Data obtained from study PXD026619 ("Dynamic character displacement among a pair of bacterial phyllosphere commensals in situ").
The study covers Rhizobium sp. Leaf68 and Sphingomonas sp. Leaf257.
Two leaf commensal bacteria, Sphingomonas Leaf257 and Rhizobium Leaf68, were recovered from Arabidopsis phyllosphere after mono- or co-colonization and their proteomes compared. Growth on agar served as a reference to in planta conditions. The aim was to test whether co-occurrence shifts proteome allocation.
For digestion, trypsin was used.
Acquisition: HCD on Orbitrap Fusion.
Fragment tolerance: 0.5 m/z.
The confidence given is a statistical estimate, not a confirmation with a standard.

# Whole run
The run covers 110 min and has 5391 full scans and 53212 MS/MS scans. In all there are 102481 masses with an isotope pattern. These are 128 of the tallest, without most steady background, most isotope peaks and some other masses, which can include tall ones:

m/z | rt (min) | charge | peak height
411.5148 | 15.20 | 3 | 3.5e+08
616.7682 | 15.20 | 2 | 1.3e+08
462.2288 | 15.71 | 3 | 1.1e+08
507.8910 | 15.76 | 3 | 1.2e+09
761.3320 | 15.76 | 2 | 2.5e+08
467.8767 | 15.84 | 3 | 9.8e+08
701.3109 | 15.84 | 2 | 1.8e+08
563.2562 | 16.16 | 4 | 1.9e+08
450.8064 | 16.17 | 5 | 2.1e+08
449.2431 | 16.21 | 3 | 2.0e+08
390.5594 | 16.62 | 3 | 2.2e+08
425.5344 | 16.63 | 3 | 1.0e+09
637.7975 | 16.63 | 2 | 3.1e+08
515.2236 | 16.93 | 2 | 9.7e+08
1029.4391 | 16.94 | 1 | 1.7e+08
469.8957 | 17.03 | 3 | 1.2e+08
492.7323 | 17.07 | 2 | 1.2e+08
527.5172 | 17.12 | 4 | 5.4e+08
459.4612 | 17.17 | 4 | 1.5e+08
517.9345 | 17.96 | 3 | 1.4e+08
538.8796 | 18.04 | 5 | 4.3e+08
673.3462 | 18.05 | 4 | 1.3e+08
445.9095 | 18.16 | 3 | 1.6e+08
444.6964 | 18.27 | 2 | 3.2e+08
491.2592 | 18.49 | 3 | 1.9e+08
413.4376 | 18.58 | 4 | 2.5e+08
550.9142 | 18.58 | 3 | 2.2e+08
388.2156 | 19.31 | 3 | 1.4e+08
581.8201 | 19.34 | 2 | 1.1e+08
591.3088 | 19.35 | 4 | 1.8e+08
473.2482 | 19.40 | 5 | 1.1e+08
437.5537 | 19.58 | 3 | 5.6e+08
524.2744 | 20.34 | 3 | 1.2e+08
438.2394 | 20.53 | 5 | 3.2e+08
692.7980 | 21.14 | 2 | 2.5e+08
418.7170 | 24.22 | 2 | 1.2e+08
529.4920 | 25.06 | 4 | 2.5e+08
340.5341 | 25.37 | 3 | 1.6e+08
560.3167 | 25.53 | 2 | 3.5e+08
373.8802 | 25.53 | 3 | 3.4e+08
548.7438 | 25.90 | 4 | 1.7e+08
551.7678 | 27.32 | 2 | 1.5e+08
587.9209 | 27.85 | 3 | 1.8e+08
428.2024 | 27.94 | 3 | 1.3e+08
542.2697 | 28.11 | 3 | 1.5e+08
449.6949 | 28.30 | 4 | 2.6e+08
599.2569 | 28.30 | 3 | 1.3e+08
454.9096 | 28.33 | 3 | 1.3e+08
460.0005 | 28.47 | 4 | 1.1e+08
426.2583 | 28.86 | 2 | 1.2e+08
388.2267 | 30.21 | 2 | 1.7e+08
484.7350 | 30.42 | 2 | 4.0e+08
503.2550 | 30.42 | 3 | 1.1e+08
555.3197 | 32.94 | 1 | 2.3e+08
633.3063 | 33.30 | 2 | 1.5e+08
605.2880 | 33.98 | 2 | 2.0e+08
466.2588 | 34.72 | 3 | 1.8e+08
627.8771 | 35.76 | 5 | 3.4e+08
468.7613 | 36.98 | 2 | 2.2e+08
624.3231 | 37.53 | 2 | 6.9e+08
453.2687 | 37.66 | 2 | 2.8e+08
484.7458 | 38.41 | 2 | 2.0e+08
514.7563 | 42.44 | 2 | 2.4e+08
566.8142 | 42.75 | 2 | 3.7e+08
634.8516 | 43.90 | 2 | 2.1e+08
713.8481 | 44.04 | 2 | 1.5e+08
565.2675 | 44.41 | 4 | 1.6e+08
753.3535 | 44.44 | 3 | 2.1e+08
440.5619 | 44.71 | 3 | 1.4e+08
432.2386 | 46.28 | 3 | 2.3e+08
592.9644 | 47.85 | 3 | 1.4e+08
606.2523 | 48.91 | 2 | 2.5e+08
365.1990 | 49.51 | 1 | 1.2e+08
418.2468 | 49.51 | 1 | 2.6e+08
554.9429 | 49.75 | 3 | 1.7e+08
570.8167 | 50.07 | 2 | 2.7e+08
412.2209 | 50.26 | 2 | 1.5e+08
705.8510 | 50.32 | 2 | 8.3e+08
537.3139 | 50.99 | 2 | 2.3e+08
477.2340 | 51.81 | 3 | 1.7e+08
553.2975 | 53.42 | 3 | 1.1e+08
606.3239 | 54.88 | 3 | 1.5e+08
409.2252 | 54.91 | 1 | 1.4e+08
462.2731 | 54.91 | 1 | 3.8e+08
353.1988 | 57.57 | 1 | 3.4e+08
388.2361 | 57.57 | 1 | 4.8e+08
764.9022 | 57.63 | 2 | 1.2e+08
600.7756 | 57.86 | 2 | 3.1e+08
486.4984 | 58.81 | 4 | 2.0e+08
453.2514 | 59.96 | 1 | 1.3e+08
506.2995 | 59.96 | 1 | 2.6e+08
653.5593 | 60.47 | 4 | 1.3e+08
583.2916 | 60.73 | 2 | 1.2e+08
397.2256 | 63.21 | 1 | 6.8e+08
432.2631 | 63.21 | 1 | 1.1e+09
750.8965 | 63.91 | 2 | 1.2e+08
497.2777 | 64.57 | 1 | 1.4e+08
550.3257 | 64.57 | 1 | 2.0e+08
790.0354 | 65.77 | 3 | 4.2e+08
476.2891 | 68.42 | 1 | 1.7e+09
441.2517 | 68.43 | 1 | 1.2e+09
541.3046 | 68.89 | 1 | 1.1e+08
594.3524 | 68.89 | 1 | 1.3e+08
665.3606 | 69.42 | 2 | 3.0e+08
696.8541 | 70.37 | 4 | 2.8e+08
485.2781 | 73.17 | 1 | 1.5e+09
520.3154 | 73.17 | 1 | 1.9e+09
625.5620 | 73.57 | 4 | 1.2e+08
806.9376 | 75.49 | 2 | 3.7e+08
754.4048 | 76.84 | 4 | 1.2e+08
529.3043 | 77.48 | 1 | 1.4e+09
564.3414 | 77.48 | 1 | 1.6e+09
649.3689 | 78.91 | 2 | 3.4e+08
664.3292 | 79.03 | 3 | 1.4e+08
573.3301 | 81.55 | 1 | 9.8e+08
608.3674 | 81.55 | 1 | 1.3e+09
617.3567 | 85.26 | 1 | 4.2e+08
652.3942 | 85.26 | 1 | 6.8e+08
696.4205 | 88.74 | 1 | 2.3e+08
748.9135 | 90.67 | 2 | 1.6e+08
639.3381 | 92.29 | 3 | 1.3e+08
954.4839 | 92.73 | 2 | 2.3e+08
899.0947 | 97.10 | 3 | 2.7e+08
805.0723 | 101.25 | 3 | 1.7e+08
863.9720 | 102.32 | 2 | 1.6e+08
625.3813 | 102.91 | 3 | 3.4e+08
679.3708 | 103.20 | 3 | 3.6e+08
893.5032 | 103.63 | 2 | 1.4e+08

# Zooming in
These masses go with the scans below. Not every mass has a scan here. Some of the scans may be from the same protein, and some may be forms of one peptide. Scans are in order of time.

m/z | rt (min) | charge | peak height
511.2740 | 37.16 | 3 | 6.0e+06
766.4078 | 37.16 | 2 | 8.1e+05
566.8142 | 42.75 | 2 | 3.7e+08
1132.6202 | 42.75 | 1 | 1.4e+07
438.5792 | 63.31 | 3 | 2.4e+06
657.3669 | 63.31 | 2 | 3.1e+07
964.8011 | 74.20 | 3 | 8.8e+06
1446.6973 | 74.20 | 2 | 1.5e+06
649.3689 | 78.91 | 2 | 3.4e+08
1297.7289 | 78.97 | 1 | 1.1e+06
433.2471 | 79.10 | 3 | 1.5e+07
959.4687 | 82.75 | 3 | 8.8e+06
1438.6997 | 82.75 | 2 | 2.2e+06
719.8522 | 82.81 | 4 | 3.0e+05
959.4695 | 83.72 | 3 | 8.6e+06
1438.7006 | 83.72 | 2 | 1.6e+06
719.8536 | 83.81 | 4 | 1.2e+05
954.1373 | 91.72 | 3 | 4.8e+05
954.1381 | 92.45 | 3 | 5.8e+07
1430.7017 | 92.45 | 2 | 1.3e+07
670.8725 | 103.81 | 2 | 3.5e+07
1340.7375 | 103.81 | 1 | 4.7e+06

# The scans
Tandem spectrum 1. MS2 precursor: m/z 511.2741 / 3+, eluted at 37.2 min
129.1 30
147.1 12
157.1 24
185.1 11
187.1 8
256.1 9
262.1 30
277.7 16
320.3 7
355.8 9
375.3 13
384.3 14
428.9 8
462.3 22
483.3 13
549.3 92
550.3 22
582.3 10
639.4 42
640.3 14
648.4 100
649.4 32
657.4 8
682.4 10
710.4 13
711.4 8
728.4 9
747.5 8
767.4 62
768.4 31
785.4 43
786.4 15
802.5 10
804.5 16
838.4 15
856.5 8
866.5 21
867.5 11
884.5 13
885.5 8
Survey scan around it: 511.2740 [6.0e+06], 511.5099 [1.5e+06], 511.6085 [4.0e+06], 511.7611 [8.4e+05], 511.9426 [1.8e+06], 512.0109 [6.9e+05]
What each peak is:
ion	m/z
y1 +K	147.1
y2 +D	262.1
y3 +I	375.3
y4 +S	462.3
y5 +S	549.3
y6 +V	648.4
y7 +V	747.5
y8 +G	804.5
b2 +EG	187.1
b7	657.4
b8 +A	728.4
b9 +G	785.4
b10 +V	884.5
y1-H2O	129.1
b6-H2O	582.3
b7-H2O	639.4
b7-H2O++	320.3
b8-H2O	710.4
b8-H2O++	355.8
b9-H2O	767.4
b9-H2O++	384.3
b10-H2O	866.5
a10	856.5
b5-H2O or b11-H2O++	483.3
y5 isotope	550.3
y6 isotope	649.4
b9-H2O isotope	768.4
b9 isotope	786.4
b10-H2O isotope	867.5
b10 isotope	885.5
Proposed peptide: EGGRTVGAGVVSSIDK
Probability: 99%
Other contenders: none
Source protein: Elongation factor Tu (tuf, A0A147J9N6, Sphingomonas sanguinis)

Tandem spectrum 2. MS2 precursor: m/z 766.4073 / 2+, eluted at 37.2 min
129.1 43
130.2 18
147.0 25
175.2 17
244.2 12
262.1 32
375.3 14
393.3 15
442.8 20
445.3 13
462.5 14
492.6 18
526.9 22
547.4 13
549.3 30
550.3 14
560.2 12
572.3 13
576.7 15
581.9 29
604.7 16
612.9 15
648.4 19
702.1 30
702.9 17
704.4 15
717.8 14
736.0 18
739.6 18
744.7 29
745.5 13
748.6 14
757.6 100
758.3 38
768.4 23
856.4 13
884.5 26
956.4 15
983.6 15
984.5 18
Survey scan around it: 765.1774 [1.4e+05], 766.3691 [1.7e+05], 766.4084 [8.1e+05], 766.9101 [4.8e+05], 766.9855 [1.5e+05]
The same neutral mass as scan 1, at another charge and at about the same time. The peaks in common include scan 1's b10, y1, y2, y3, y5 and y6.
What each peak is:
ion	m/z
y1 +K	147.0
y2 +D	262.1
y3 +I	375.3
y5 +SS	549.3
y6 +V	648.4
y15++	702.1
b3 +EGG	244.2
b9++	393.3
b10 +V	884.5
b10++	442.8
b11 +V	983.6
y1-H2O	129.1
y4-NH3	445.3
b9-NH3	768.4
a6	572.3
parent-H2O++	757.6
parent-NH3++	758.3
y5 isotope	550.3
Proposed peptide: EGGRTVGAGVVSSIDK
Probability: 99%
Other contenders: none
Source protein: Elongation factor Tu (tuf, A0A147J9N6, Sphingomonas sanguinis)

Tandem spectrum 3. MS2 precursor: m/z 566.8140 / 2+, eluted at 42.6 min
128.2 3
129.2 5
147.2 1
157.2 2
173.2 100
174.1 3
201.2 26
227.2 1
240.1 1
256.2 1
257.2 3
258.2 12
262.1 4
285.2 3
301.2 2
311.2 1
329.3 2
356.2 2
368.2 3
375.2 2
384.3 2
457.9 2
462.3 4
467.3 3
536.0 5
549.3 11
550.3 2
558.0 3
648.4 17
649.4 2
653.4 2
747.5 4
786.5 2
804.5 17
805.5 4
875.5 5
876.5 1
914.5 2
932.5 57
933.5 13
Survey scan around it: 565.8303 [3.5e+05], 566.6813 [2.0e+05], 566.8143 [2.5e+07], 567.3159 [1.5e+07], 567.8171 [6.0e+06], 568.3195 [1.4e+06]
Against scan 2, this peptide measures about 399.19 Da lighter. Recurring here: scan 2's y1, y2, y3, y5 and y6.
What each peak is:
ion	m/z
y1 +K	147.2
y2 +D	262.1
y3 +I	375.2
y4 +S	462.3
y5 +S	549.3
y6 +V	648.4
y7 +V	747.5
y8 +G	804.5
y9 +A	875.5
y10 +G	932.5
b2 +TV	201.2
b3 +G	258.2
b4 +A	329.3
y1-H2O	129.2
y8-H2O	786.5
y10-H2O	914.5
b3-H2O	240.1
b4-H2O	311.2
b5-H2O	368.2
b6-H2O	467.3
b8-H2O	653.4
a2	173.2
a4	301.2
parent-H2O++	558.0
y5 isotope	550.3
y6 isotope	649.4
y8 isotope	805.5
y9 isotope	876.5
y10 isotope	933.5
Proposed peptide: TVGAGVVSSIDK
Probability: 99%
Other contenders: none
Source protein: Elongation factor Tu (tuf, A0A147J9N6, Sphingomonas sanguinis)

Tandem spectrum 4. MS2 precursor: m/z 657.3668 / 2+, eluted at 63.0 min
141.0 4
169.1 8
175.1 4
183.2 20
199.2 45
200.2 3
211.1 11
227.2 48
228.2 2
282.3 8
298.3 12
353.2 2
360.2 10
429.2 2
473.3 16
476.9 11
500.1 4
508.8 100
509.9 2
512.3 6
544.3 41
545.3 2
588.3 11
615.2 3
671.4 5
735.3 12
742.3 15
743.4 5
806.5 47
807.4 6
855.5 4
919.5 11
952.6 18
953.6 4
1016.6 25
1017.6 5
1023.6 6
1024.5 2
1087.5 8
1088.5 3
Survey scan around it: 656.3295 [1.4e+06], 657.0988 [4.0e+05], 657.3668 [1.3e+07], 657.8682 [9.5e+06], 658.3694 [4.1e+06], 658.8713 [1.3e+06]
What each peak is:
ion	m/z
y1 +R	175.1
y3 +GQ	360.2
y4 +I	473.3
y5 +D	588.3
y6 +M(ox)	735.3
y7 +A	806.5
y8 +I	919.5
y9 +P	1016.6
y9++	508.8
y10 +A	1087.5
y10++	544.3
b2 +LI	227.2
b3 +A	298.3
a2	199.2
y7 isotope	807.4
y9 isotope	1017.6
y10 isotope	1088.5
Proposed peptide: LIAPIAM(ox)DIGQR
Probability: 99%
Other contenders: none
Source protein: Elongation factor Tu (tuf, A0A147J9N6, Sphingomonas sanguinis)

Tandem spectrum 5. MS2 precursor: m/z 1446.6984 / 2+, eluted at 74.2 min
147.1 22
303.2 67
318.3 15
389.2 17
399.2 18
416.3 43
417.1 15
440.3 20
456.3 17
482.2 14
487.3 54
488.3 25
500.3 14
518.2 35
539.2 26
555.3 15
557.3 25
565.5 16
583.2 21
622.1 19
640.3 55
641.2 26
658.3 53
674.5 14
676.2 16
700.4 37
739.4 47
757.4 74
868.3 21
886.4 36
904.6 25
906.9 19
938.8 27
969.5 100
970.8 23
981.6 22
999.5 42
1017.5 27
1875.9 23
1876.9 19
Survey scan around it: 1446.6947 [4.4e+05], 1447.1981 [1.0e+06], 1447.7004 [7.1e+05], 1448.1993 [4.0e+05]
What each peak is:
ion	m/z
y1 +K	147.1
y3 +GV	303.2
y4 +L	416.3
y5 +A	487.3
y7 +NV	700.4
y10 +PGD	969.5
y18	1875.9
y18++	938.8
b3 +TTD	318.3
b5 +VT	518.2
b7 +GT	676.2
b9 +VE	904.6
b10 +L	1017.5
b4-H2O	399.2
b5-H2O	500.3
b6-H2O	557.3
b7-H2O	658.3
b8-H2O	757.4
b9-H2O	886.4
b10-H2O	999.5
a4	389.2
y18 isotope	1876.9
Proposed peptide: TTDVTGTVELPEGTEM(ox)VM(ox)PGDNVALGVK
Probability: 90%
Other contenders: none
Source protein: Elongation factor Tu (tuf, A0A147J9N6, Sphingomonas sanguinis)

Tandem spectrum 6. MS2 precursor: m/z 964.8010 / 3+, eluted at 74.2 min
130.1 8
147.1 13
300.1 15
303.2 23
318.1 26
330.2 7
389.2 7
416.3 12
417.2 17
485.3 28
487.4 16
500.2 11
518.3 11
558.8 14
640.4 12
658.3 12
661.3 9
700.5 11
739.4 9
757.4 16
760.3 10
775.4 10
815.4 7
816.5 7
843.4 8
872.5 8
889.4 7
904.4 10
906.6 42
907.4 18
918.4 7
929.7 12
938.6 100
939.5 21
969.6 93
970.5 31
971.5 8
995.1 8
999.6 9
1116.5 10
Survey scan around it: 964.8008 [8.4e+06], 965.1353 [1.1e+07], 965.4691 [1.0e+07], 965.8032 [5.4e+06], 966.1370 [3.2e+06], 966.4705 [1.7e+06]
Same neutral mass as scan 5, at another charge and at about the same time. The peaks in common include scan 5's b9, y1, y3, y4, y5, y7, y10 and y18++.
What each peak is:
ion	m/z
y1 +K	147.1
y3 +GV	303.2
y4 +L	416.3
y5 +A	487.4
y7 +NV	700.5
y8 +D	815.4
y9 +G	872.5
y10 +P	969.6
y10++	485.3
y11 +M(ox)	1116.5
y11++	558.8
y18++	938.6
y19++ +L	995.1
b3 +TTD	318.1
b4 +V	417.2
b5 +T	518.3
b8 +GTV	775.4
b9 +E	904.4
y1-NH3	130.1
y18-H2O++	929.7
b3-H2O	300.1
b5-H2O	500.2
b7-H2O	658.3
b10-H2O	999.6
a4	389.2
y10 isotope	970.5
Proposed peptide: TTDVTGTVELPEGTEM(ox)VM(ox)PGDNVALGVK
Probability: 99%
Other contenders: none
Source protein: Elongation factor Tu (tuf, A0A147J9N6, Sphingomonas sanguinis)

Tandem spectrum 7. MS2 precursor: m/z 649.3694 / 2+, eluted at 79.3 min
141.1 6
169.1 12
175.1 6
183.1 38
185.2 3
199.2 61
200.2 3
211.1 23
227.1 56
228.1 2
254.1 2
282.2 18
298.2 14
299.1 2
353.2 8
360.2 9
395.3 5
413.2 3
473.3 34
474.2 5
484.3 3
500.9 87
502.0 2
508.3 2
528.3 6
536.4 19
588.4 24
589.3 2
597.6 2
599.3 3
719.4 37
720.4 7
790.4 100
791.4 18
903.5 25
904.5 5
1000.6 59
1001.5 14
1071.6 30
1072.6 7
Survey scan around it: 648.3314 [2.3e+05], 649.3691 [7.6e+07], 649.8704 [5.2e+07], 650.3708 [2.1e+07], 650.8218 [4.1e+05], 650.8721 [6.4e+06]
Against scan 4, this peptide measures about 15.99 Da lighter. Recurring here: scan 4's b2, b3, y1, y3, y4 and y5. Moved by the same mass, divided by the ion's charge: that scan's y6 to 719.4, y7 to 790.4, y8 to 903.5, y9 to 1000.6, y9++ to 500.9.
What each peak is:
ion	m/z
y1 +R	175.1
y3 +GQ	360.2
y4 +I	473.3
y5 +D	588.4
y6 +M	719.4
y7 +A	790.4
y8 +I	903.5
y9 +P	1000.6
y9++	500.9
y10 +A	1071.6
y10++	536.4
b2 +LI	227.1
b3 +A	298.2
b4 +P	395.3
b5 +I	508.3
a2	199.2
y4 isotope	474.2
y5 isotope	589.3
y6 isotope	720.4
y7 isotope	791.4
y8 isotope	904.5
y9 isotope	1001.5
y10 isotope	1072.6
Proposed peptide: LIAPIAMDIGQR
Probability: 99%
Other contenders: none
Source protein: Elongation factor Tu (tuf, A0A147J9N6, Sphingomonas sanguinis)

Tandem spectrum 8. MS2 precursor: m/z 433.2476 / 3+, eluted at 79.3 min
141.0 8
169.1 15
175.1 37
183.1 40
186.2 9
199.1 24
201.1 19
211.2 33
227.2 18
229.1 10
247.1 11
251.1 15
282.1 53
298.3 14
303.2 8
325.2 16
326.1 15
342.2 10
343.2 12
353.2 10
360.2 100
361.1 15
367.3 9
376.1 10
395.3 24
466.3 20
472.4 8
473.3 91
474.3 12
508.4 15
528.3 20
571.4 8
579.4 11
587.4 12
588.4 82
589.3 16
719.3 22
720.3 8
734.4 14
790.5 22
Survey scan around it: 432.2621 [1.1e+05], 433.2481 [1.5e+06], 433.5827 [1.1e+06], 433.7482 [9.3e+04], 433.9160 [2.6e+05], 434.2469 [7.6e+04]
The same neutral mass as scan 7, in a different charge state and at about the same time. The peaks in common include scan 7's b4, b5, y1, y3, y4, y5, y6 and y7.
What each peak is:
ion	m/z
y1 +R	175.1
y2 +Q	303.2
y3 +G	360.2
y4 +I	473.3
y5 +D	588.4
y6 +M	719.3
y7 +A	790.5
b2 +LI	227.2
b3 +A	298.3
b4 +P	395.3
b5 +I	508.4
b6 +A	579.4
y3-H2O	342.2
y3-NH3	343.2
a2	199.1
a4	367.3
y3 isotope	361.1
y4 isotope	474.3
y5 isotope	589.3
y6 isotope	720.3
Proposed peptide: LIAPIAMDIGQR
Probability: 99%
Other contenders: none
Source protein: Elongation factor Tu (tuf, A0A147J9N6, Sphingomonas sanguinis)

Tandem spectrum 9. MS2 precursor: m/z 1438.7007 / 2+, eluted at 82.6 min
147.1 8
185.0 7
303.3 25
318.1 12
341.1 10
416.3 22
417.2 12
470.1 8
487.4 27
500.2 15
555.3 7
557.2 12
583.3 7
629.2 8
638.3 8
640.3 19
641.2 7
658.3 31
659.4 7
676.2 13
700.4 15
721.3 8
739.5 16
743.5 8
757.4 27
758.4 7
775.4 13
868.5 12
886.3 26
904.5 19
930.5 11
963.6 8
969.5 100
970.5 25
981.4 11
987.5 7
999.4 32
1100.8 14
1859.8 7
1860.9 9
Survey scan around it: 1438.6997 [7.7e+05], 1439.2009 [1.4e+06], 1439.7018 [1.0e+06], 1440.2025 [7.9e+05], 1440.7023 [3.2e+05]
Relative to scan 6, the neutral mass is about 15.99 Da lighter. The peaks in common include scan 6's b8, b9, y1, y3, y4, y5, y7 and y10. Shifted by that mass, divided by the ion's charge: that scan's y18++ to 930.5.
What each peak is:
ion	m/z
y1 +K	147.1
y3 +GV	303.3
y4 +L	416.3
y5 +A	487.4
y7 +NV	700.4
y10 +PGD	969.5
y18	1859.8
y18++	930.5
b3 +TTD	318.1
b4 +V	417.2
b7 +TGT	676.2
b8 +V	775.4
b9 +E	904.5
b2-H2O	185.0
b5-H2O	500.2
b6-H2O	557.2
b7-H2O	658.3
b8-H2O	757.4
b9-H2O	886.3
b10-H2O	999.4
y11 or y21++	1100.8
b7-H2O isotope	659.4
y10 isotope	970.5
y18 isotope	1860.9
Proposed peptide: TTDVTGTVELPEGTEM(ox)VMPGDNVALGVK
Probability: 85%
Other contenders: TTDVTGTVELPEGTEMVM(ox)PGDNVALGVK (prob. 5%)
Localization is not certain.
Source protein: Elongation factor Tu (tuf, A0A147J9N6, Sphingomonas sanguinis)

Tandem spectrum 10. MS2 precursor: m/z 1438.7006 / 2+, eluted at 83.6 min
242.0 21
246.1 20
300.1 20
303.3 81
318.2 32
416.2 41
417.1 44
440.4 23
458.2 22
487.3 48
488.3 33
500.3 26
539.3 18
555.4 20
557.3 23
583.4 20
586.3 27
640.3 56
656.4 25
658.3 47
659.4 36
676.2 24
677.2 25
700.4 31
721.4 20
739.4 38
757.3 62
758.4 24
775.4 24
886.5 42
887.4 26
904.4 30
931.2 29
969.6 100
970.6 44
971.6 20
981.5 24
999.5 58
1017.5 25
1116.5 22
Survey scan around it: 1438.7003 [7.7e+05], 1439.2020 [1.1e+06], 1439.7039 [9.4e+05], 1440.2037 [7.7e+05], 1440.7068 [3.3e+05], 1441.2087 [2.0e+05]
The same precursor as scan 9. A modification may sit on another residue here, which would move the fragments between the two sites. Recurring here: that scan's b7, b8, b9, y3, y4, y5, y7 and y10.
What each peak is:
ion	m/z
y2 +VK	246.1
y3 +G	303.3
y4 +L	416.2
y5 +A	487.3
y6 +V	586.3
y7 +N	700.4
y10 +PGD	969.6
y11 +M(ox)	1116.5
b3 +TTD	318.2
b4 +V	417.1
b7 +TGT	676.2
b8 +V	775.4
b9 +E	904.4
b10 +L	1017.5
b3-H2O	300.1
b5-H2O	500.3
b6-H2O	557.3
b7-H2O	658.3
b8-H2O	757.3
b9-H2O	886.5
b10-H2O	999.5
b8-H2O isotope	758.4
b9-H2O isotope	887.4
y10 isotope	970.6
Proposed peptide: TTDVTGTVELPEGTEMVM(ox)PGDNVALGVK
Probability: 90%
Other contenders: TTDVTGTVELPEGTEM(ox)VMPGDNVALGVK (prob. 10%)
Localization is not certain.
Source protein: Elongation factor Tu (tuf, A0A147J9N6, Sphingomonas sanguinis)

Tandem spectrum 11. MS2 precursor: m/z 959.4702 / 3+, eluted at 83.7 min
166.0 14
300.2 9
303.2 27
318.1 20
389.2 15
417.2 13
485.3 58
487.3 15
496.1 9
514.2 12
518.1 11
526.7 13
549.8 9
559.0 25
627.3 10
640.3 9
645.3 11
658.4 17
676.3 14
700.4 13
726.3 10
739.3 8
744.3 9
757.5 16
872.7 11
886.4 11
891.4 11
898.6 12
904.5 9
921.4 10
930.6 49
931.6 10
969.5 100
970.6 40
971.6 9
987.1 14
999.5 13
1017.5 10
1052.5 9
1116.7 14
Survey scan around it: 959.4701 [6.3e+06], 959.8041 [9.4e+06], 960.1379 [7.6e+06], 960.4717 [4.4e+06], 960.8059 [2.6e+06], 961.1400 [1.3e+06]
The same neutral mass as scan 9, at another charge. A modification may sit on another residue here, which would move the fragments between the two sites. The peaks in common include that scan's b4, b7, b9, y3, y5, y7, y10 and y18++.
What each peak is:
ion	m/z
y3 +GVK	303.2
y5 +AL	487.3
y7 +NV	700.4
y10 +PGD	969.5
y10++	485.3
y11 +M(ox)	1116.7
y11++	559.0
y18++	930.6
y19++ +L	987.1
b3 +TTD	318.1
b4 +V	417.2
b5 +T	518.1
b7 +GT	676.3
b9 +VE	904.5
b10 +L	1017.5
y18-H2O++	921.4
b3-H2O	300.2
b7-H2O	658.4
b9-H2O	886.4
b10-H2O	999.5
a4	389.2
y10 isotope	970.6
Proposed peptide: TTDVTGTVELPEGTEMVM(ox)PGDNVALGVK
Probability: 85%
Other contenders: another sequence or form (prob. 15%)
Source protein: Elongation factor Tu (tuf, A0A147J9N6, Sphingomonas sanguinis)

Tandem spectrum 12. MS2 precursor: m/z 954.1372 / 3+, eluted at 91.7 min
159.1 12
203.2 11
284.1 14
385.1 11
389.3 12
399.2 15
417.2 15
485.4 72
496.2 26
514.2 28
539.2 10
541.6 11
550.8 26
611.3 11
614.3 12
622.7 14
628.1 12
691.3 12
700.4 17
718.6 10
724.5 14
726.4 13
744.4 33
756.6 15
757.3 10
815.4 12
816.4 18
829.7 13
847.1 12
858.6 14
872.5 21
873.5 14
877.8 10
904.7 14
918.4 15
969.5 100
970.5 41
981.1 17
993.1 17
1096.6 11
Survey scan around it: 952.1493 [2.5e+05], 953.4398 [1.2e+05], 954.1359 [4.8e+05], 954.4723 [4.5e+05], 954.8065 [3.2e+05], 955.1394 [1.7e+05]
Relative to scan 10, this peptide measures about 16.00 Da lighter. The peaks in common include scan 10's b4, y7 and y10.
What each peak is:
ion	m/z
y7	700.4
y8 +D	815.4
y9 +G	872.5
y10 +P	969.5
y10++	485.4
y11++ +M	550.8
b2 +TT	203.2
b4 +DV	417.2
b11-H2O	1096.6
y9 isotope	873.5
y10 isotope	970.5
Proposed peptide: TTDVTGTVELPEGTEMVMPGDNVALGVK
Probability: 90%
Other contenders: none
Source protein: Elongation factor Tu (tuf, A0A147J9N6, Sphingomonas sanguinis)

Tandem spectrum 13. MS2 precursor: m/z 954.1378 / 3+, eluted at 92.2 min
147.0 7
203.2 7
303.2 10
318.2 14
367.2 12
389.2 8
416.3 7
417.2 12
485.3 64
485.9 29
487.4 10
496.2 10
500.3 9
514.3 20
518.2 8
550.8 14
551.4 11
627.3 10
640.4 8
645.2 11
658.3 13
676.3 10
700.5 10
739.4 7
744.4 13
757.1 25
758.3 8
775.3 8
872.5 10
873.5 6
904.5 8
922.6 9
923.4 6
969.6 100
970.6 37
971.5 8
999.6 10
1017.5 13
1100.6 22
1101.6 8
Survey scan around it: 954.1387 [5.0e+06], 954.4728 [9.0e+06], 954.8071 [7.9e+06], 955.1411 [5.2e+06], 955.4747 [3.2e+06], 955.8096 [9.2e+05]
Same precursor as scan 12 and at about the same time. Recurring here: that scan's b2, b4, y7, y9, y10, y10++ and y11++.
What each peak is:
ion	m/z
y1 +K	147.0
y3 +GV	303.2
y4 +L	416.3
y5 +A	487.4
y7 +NV	700.5
y9 +GD	872.5
y10 +P	969.6
y10++	485.3
y11 +M	1100.6
y11++	550.8
y18++	922.6
b2 +TT	203.2
b3 +D	318.2
b4 +V	417.2
b5 +T	518.2
b7 +GT	676.3
b8 +V	775.3
b9 +E	904.5
b10 +L	1017.5
b5-H2O	500.3
b7-H2O	658.3
b10-H2O	999.6
b15-H2O++	757.1
a4	389.2
y9 isotope	873.5
y10 isotope	970.6
y11 isotope	1101.6
Proposed peptide: TTDVTGTVELPEGTEMVMPGDNVALGVK
Probability: 99%
Other contenders: none
Source protein: Elongation factor Tu (tuf, A0A147J9N6, Sphingomonas sanguinis)

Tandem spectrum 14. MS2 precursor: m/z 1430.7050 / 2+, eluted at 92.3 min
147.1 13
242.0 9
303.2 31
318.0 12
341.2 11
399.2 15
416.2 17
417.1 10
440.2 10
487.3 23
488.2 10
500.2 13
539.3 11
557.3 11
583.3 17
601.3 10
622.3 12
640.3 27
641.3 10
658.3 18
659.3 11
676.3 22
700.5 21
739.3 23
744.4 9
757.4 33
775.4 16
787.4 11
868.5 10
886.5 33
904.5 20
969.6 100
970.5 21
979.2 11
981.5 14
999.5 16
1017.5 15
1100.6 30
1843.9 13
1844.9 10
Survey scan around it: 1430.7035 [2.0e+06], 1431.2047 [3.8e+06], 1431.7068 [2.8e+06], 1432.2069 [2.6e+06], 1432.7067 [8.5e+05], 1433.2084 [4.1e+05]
Same neutral mass as scan 13, in a different charge state and at about the same time. Recurring here: that scan's b10, y1, y3, y4, y5, y7, y10 and y11.
What each peak is:
ion	m/z
y1 +K	147.1
y3 +GV	303.2
y4 +L	416.2
y5 +A	487.3
y7 +NV	700.5
y10 +PGD	969.6
y11 +M	1100.6
y18	1843.9
y19++ +L	979.2
b3 +TTD	318.0
b7	676.3
b8 +V	775.4
b9 +E	904.5
b10 +L	1017.5
b4-H2O	399.2
b5-H2O	500.2
b6-H2O	557.3
b7-H2O	658.3
b8-H2O	757.4
b9-H2O	886.5
b10-H2O	999.5
y5 isotope	488.2
y10 isotope	970.5
y18 isotope	1844.9
Proposed peptide: TTDVTGTVELPEGTEMVMPGDNVALGVK
Probability: 90%
Other contenders: none
Source protein: Elongation factor Tu (tuf, A0A147J9N6, Sphingomonas sanguinis)

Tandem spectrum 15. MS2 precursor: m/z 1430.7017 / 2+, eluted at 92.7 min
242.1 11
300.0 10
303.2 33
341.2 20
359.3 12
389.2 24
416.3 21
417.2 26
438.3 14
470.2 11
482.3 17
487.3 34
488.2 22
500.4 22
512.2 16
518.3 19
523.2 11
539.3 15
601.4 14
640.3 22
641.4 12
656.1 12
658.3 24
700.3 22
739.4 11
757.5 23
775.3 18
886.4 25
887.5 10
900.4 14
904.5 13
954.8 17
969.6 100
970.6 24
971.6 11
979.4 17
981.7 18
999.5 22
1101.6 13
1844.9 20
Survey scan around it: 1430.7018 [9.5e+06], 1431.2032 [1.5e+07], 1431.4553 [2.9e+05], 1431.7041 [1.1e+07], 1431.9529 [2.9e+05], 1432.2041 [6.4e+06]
The same neutral mass as scan 13, at another charge. Shared peaks include scan 13's b4, b5, b8, b9, y3, y4, y5 and y10.
What each peak is:
ion	m/z
y3 +GVK	303.2
y4 +L	416.3
y5 +A	487.3
y10	969.6
b4	417.2
b5 +T	518.3
b8 +GTV	775.3
b9 +E	904.5
y5-NH3	470.2
b3-H2O	300.0
b7-H2O	658.3
b8-H2O	757.5
b9-H2O	886.4
b10-H2O	999.5
a4	389.2
b9-H2O isotope	887.5
y10 isotope	970.6
Proposed peptide: TTDVTGTVELPEGTEMVMPGDNVALGVK
Probability: 90%
Other contenders: none
Source protein: Elongation factor Tu (tuf, A0A147J9N6, Sphingomonas sanguinis)

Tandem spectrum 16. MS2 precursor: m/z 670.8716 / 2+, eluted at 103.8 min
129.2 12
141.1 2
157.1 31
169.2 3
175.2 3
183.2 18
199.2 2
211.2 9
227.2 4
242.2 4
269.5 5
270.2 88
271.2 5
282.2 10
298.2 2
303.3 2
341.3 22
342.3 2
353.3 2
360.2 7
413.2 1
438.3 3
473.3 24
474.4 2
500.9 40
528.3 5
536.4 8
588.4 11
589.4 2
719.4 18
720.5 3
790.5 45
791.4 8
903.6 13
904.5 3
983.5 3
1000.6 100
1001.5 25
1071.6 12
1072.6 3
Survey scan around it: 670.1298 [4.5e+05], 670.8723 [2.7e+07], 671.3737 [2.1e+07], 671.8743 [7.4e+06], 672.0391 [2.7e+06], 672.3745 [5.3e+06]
Relative to scan 7, this peptide measures about 43.00 Da heavier. The peaks in common include that scan's y5, y6, y7, y8, y9, y9++, y10 and y10++. Shifted by that mass: scan 7's b2 to 270.2, b3 to 341.3, b4 to 438.3.
What each peak is:
ion	m/z
y1 +R	175.2
y2 +Q	303.3
y3 +G	360.2
y4 +I	473.3
y5 +D	588.4
y6 +M	719.4
y7 +A	790.5
y8 +I	903.6
y9 +P	1000.6
y9++	500.9
y10 +A	1071.6
y10++	536.4
b1 +(carb)-L	157.1
b2 +I	270.2
b3 +A	341.3
b4 +P	438.3
y9-NH3	983.5
a1	129.2
a2	242.2
y4 isotope	474.4
y5 isotope	589.4
y6 isotope	720.5
y7 isotope	791.4
y8 isotope	904.5
y9 isotope	1001.5
y10 isotope	1072.6
Proposed peptide: (carb)-LIAPIAMDIGQR
Probability: 85%
Other contenders: another sequence or form (prob. 15%)
Source protein: Elongation factor Tu (tuf, A0A147J9N6, Sphingomonas sanguinis)

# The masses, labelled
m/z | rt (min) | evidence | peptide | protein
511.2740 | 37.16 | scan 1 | EGGRTVGAGVVSSIDK | tuf
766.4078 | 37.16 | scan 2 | EGGRTVGAGVVSSIDK | tuf
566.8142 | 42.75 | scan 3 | TVGAGVVSSIDK | tuf
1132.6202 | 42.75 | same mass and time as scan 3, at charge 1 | TVGAGVVSSIDK | tuf
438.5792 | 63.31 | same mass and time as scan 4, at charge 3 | LIAPIAM(ox)DIGQR | tuf
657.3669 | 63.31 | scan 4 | LIAPIAM(ox)DIGQR | tuf
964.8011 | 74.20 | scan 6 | TTDVTGTVELPEGTEM(ox)VM(ox)PGDNVALGVK | tuf
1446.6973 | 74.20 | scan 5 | TTDVTGTVELPEGTEM(ox)VM(ox)PGDNVALGVK | tuf
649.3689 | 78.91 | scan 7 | LIAPIAMDIGQR | tuf
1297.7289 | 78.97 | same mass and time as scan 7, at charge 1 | LIAPIAMDIGQR | tuf
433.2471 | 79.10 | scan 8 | LIAPIAMDIGQR | tuf
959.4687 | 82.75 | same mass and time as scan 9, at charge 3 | TTDVTGTVELPEGTEM(ox)VMPGDNVALGVK (site uncertain) | tuf
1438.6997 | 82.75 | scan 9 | TTDVTGTVELPEGTEM(ox)VMPGDNVALGVK (site uncertain) | tuf
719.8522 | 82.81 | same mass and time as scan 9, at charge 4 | TTDVTGTVELPEGTEM(ox)VMPGDNVALGVK (site uncertain) | tuf
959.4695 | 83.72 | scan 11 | TTDVTGTVELPEGTEMVM(ox)PGDNVALGVK | tuf
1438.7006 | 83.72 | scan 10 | TTDVTGTVELPEGTEMVM(ox)PGDNVALGVK (site uncertain) | tuf
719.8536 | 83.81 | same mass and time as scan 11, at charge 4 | TTDVTGTVELPEGTEMVM(ox)PGDNVALGVK | tuf
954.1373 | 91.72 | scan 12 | TTDVTGTVELPEGTEMVMPGDNVALGVK | tuf
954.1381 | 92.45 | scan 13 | TTDVTGTVELPEGTEMVMPGDNVALGVK | tuf
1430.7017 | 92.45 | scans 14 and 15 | TTDVTGTVELPEGTEMVMPGDNVALGVK | tuf
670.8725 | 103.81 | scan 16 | (carb)-LIAPIAMDIGQR | tuf
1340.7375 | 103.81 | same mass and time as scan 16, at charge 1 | (carb)-LIAPIAMDIGQR | tuf

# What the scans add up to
- Scans 1, 2, 3, 4, 5, 6, 7, 8, 9, 10, 11, 12, 13, 14, 15 and 16: 4 peptides of Elongation factor Tu (tuf, A0A147J9N6, Sphingomonas sanguinis). These scans cover residues 338-377 and 382-397 of its 397 residues.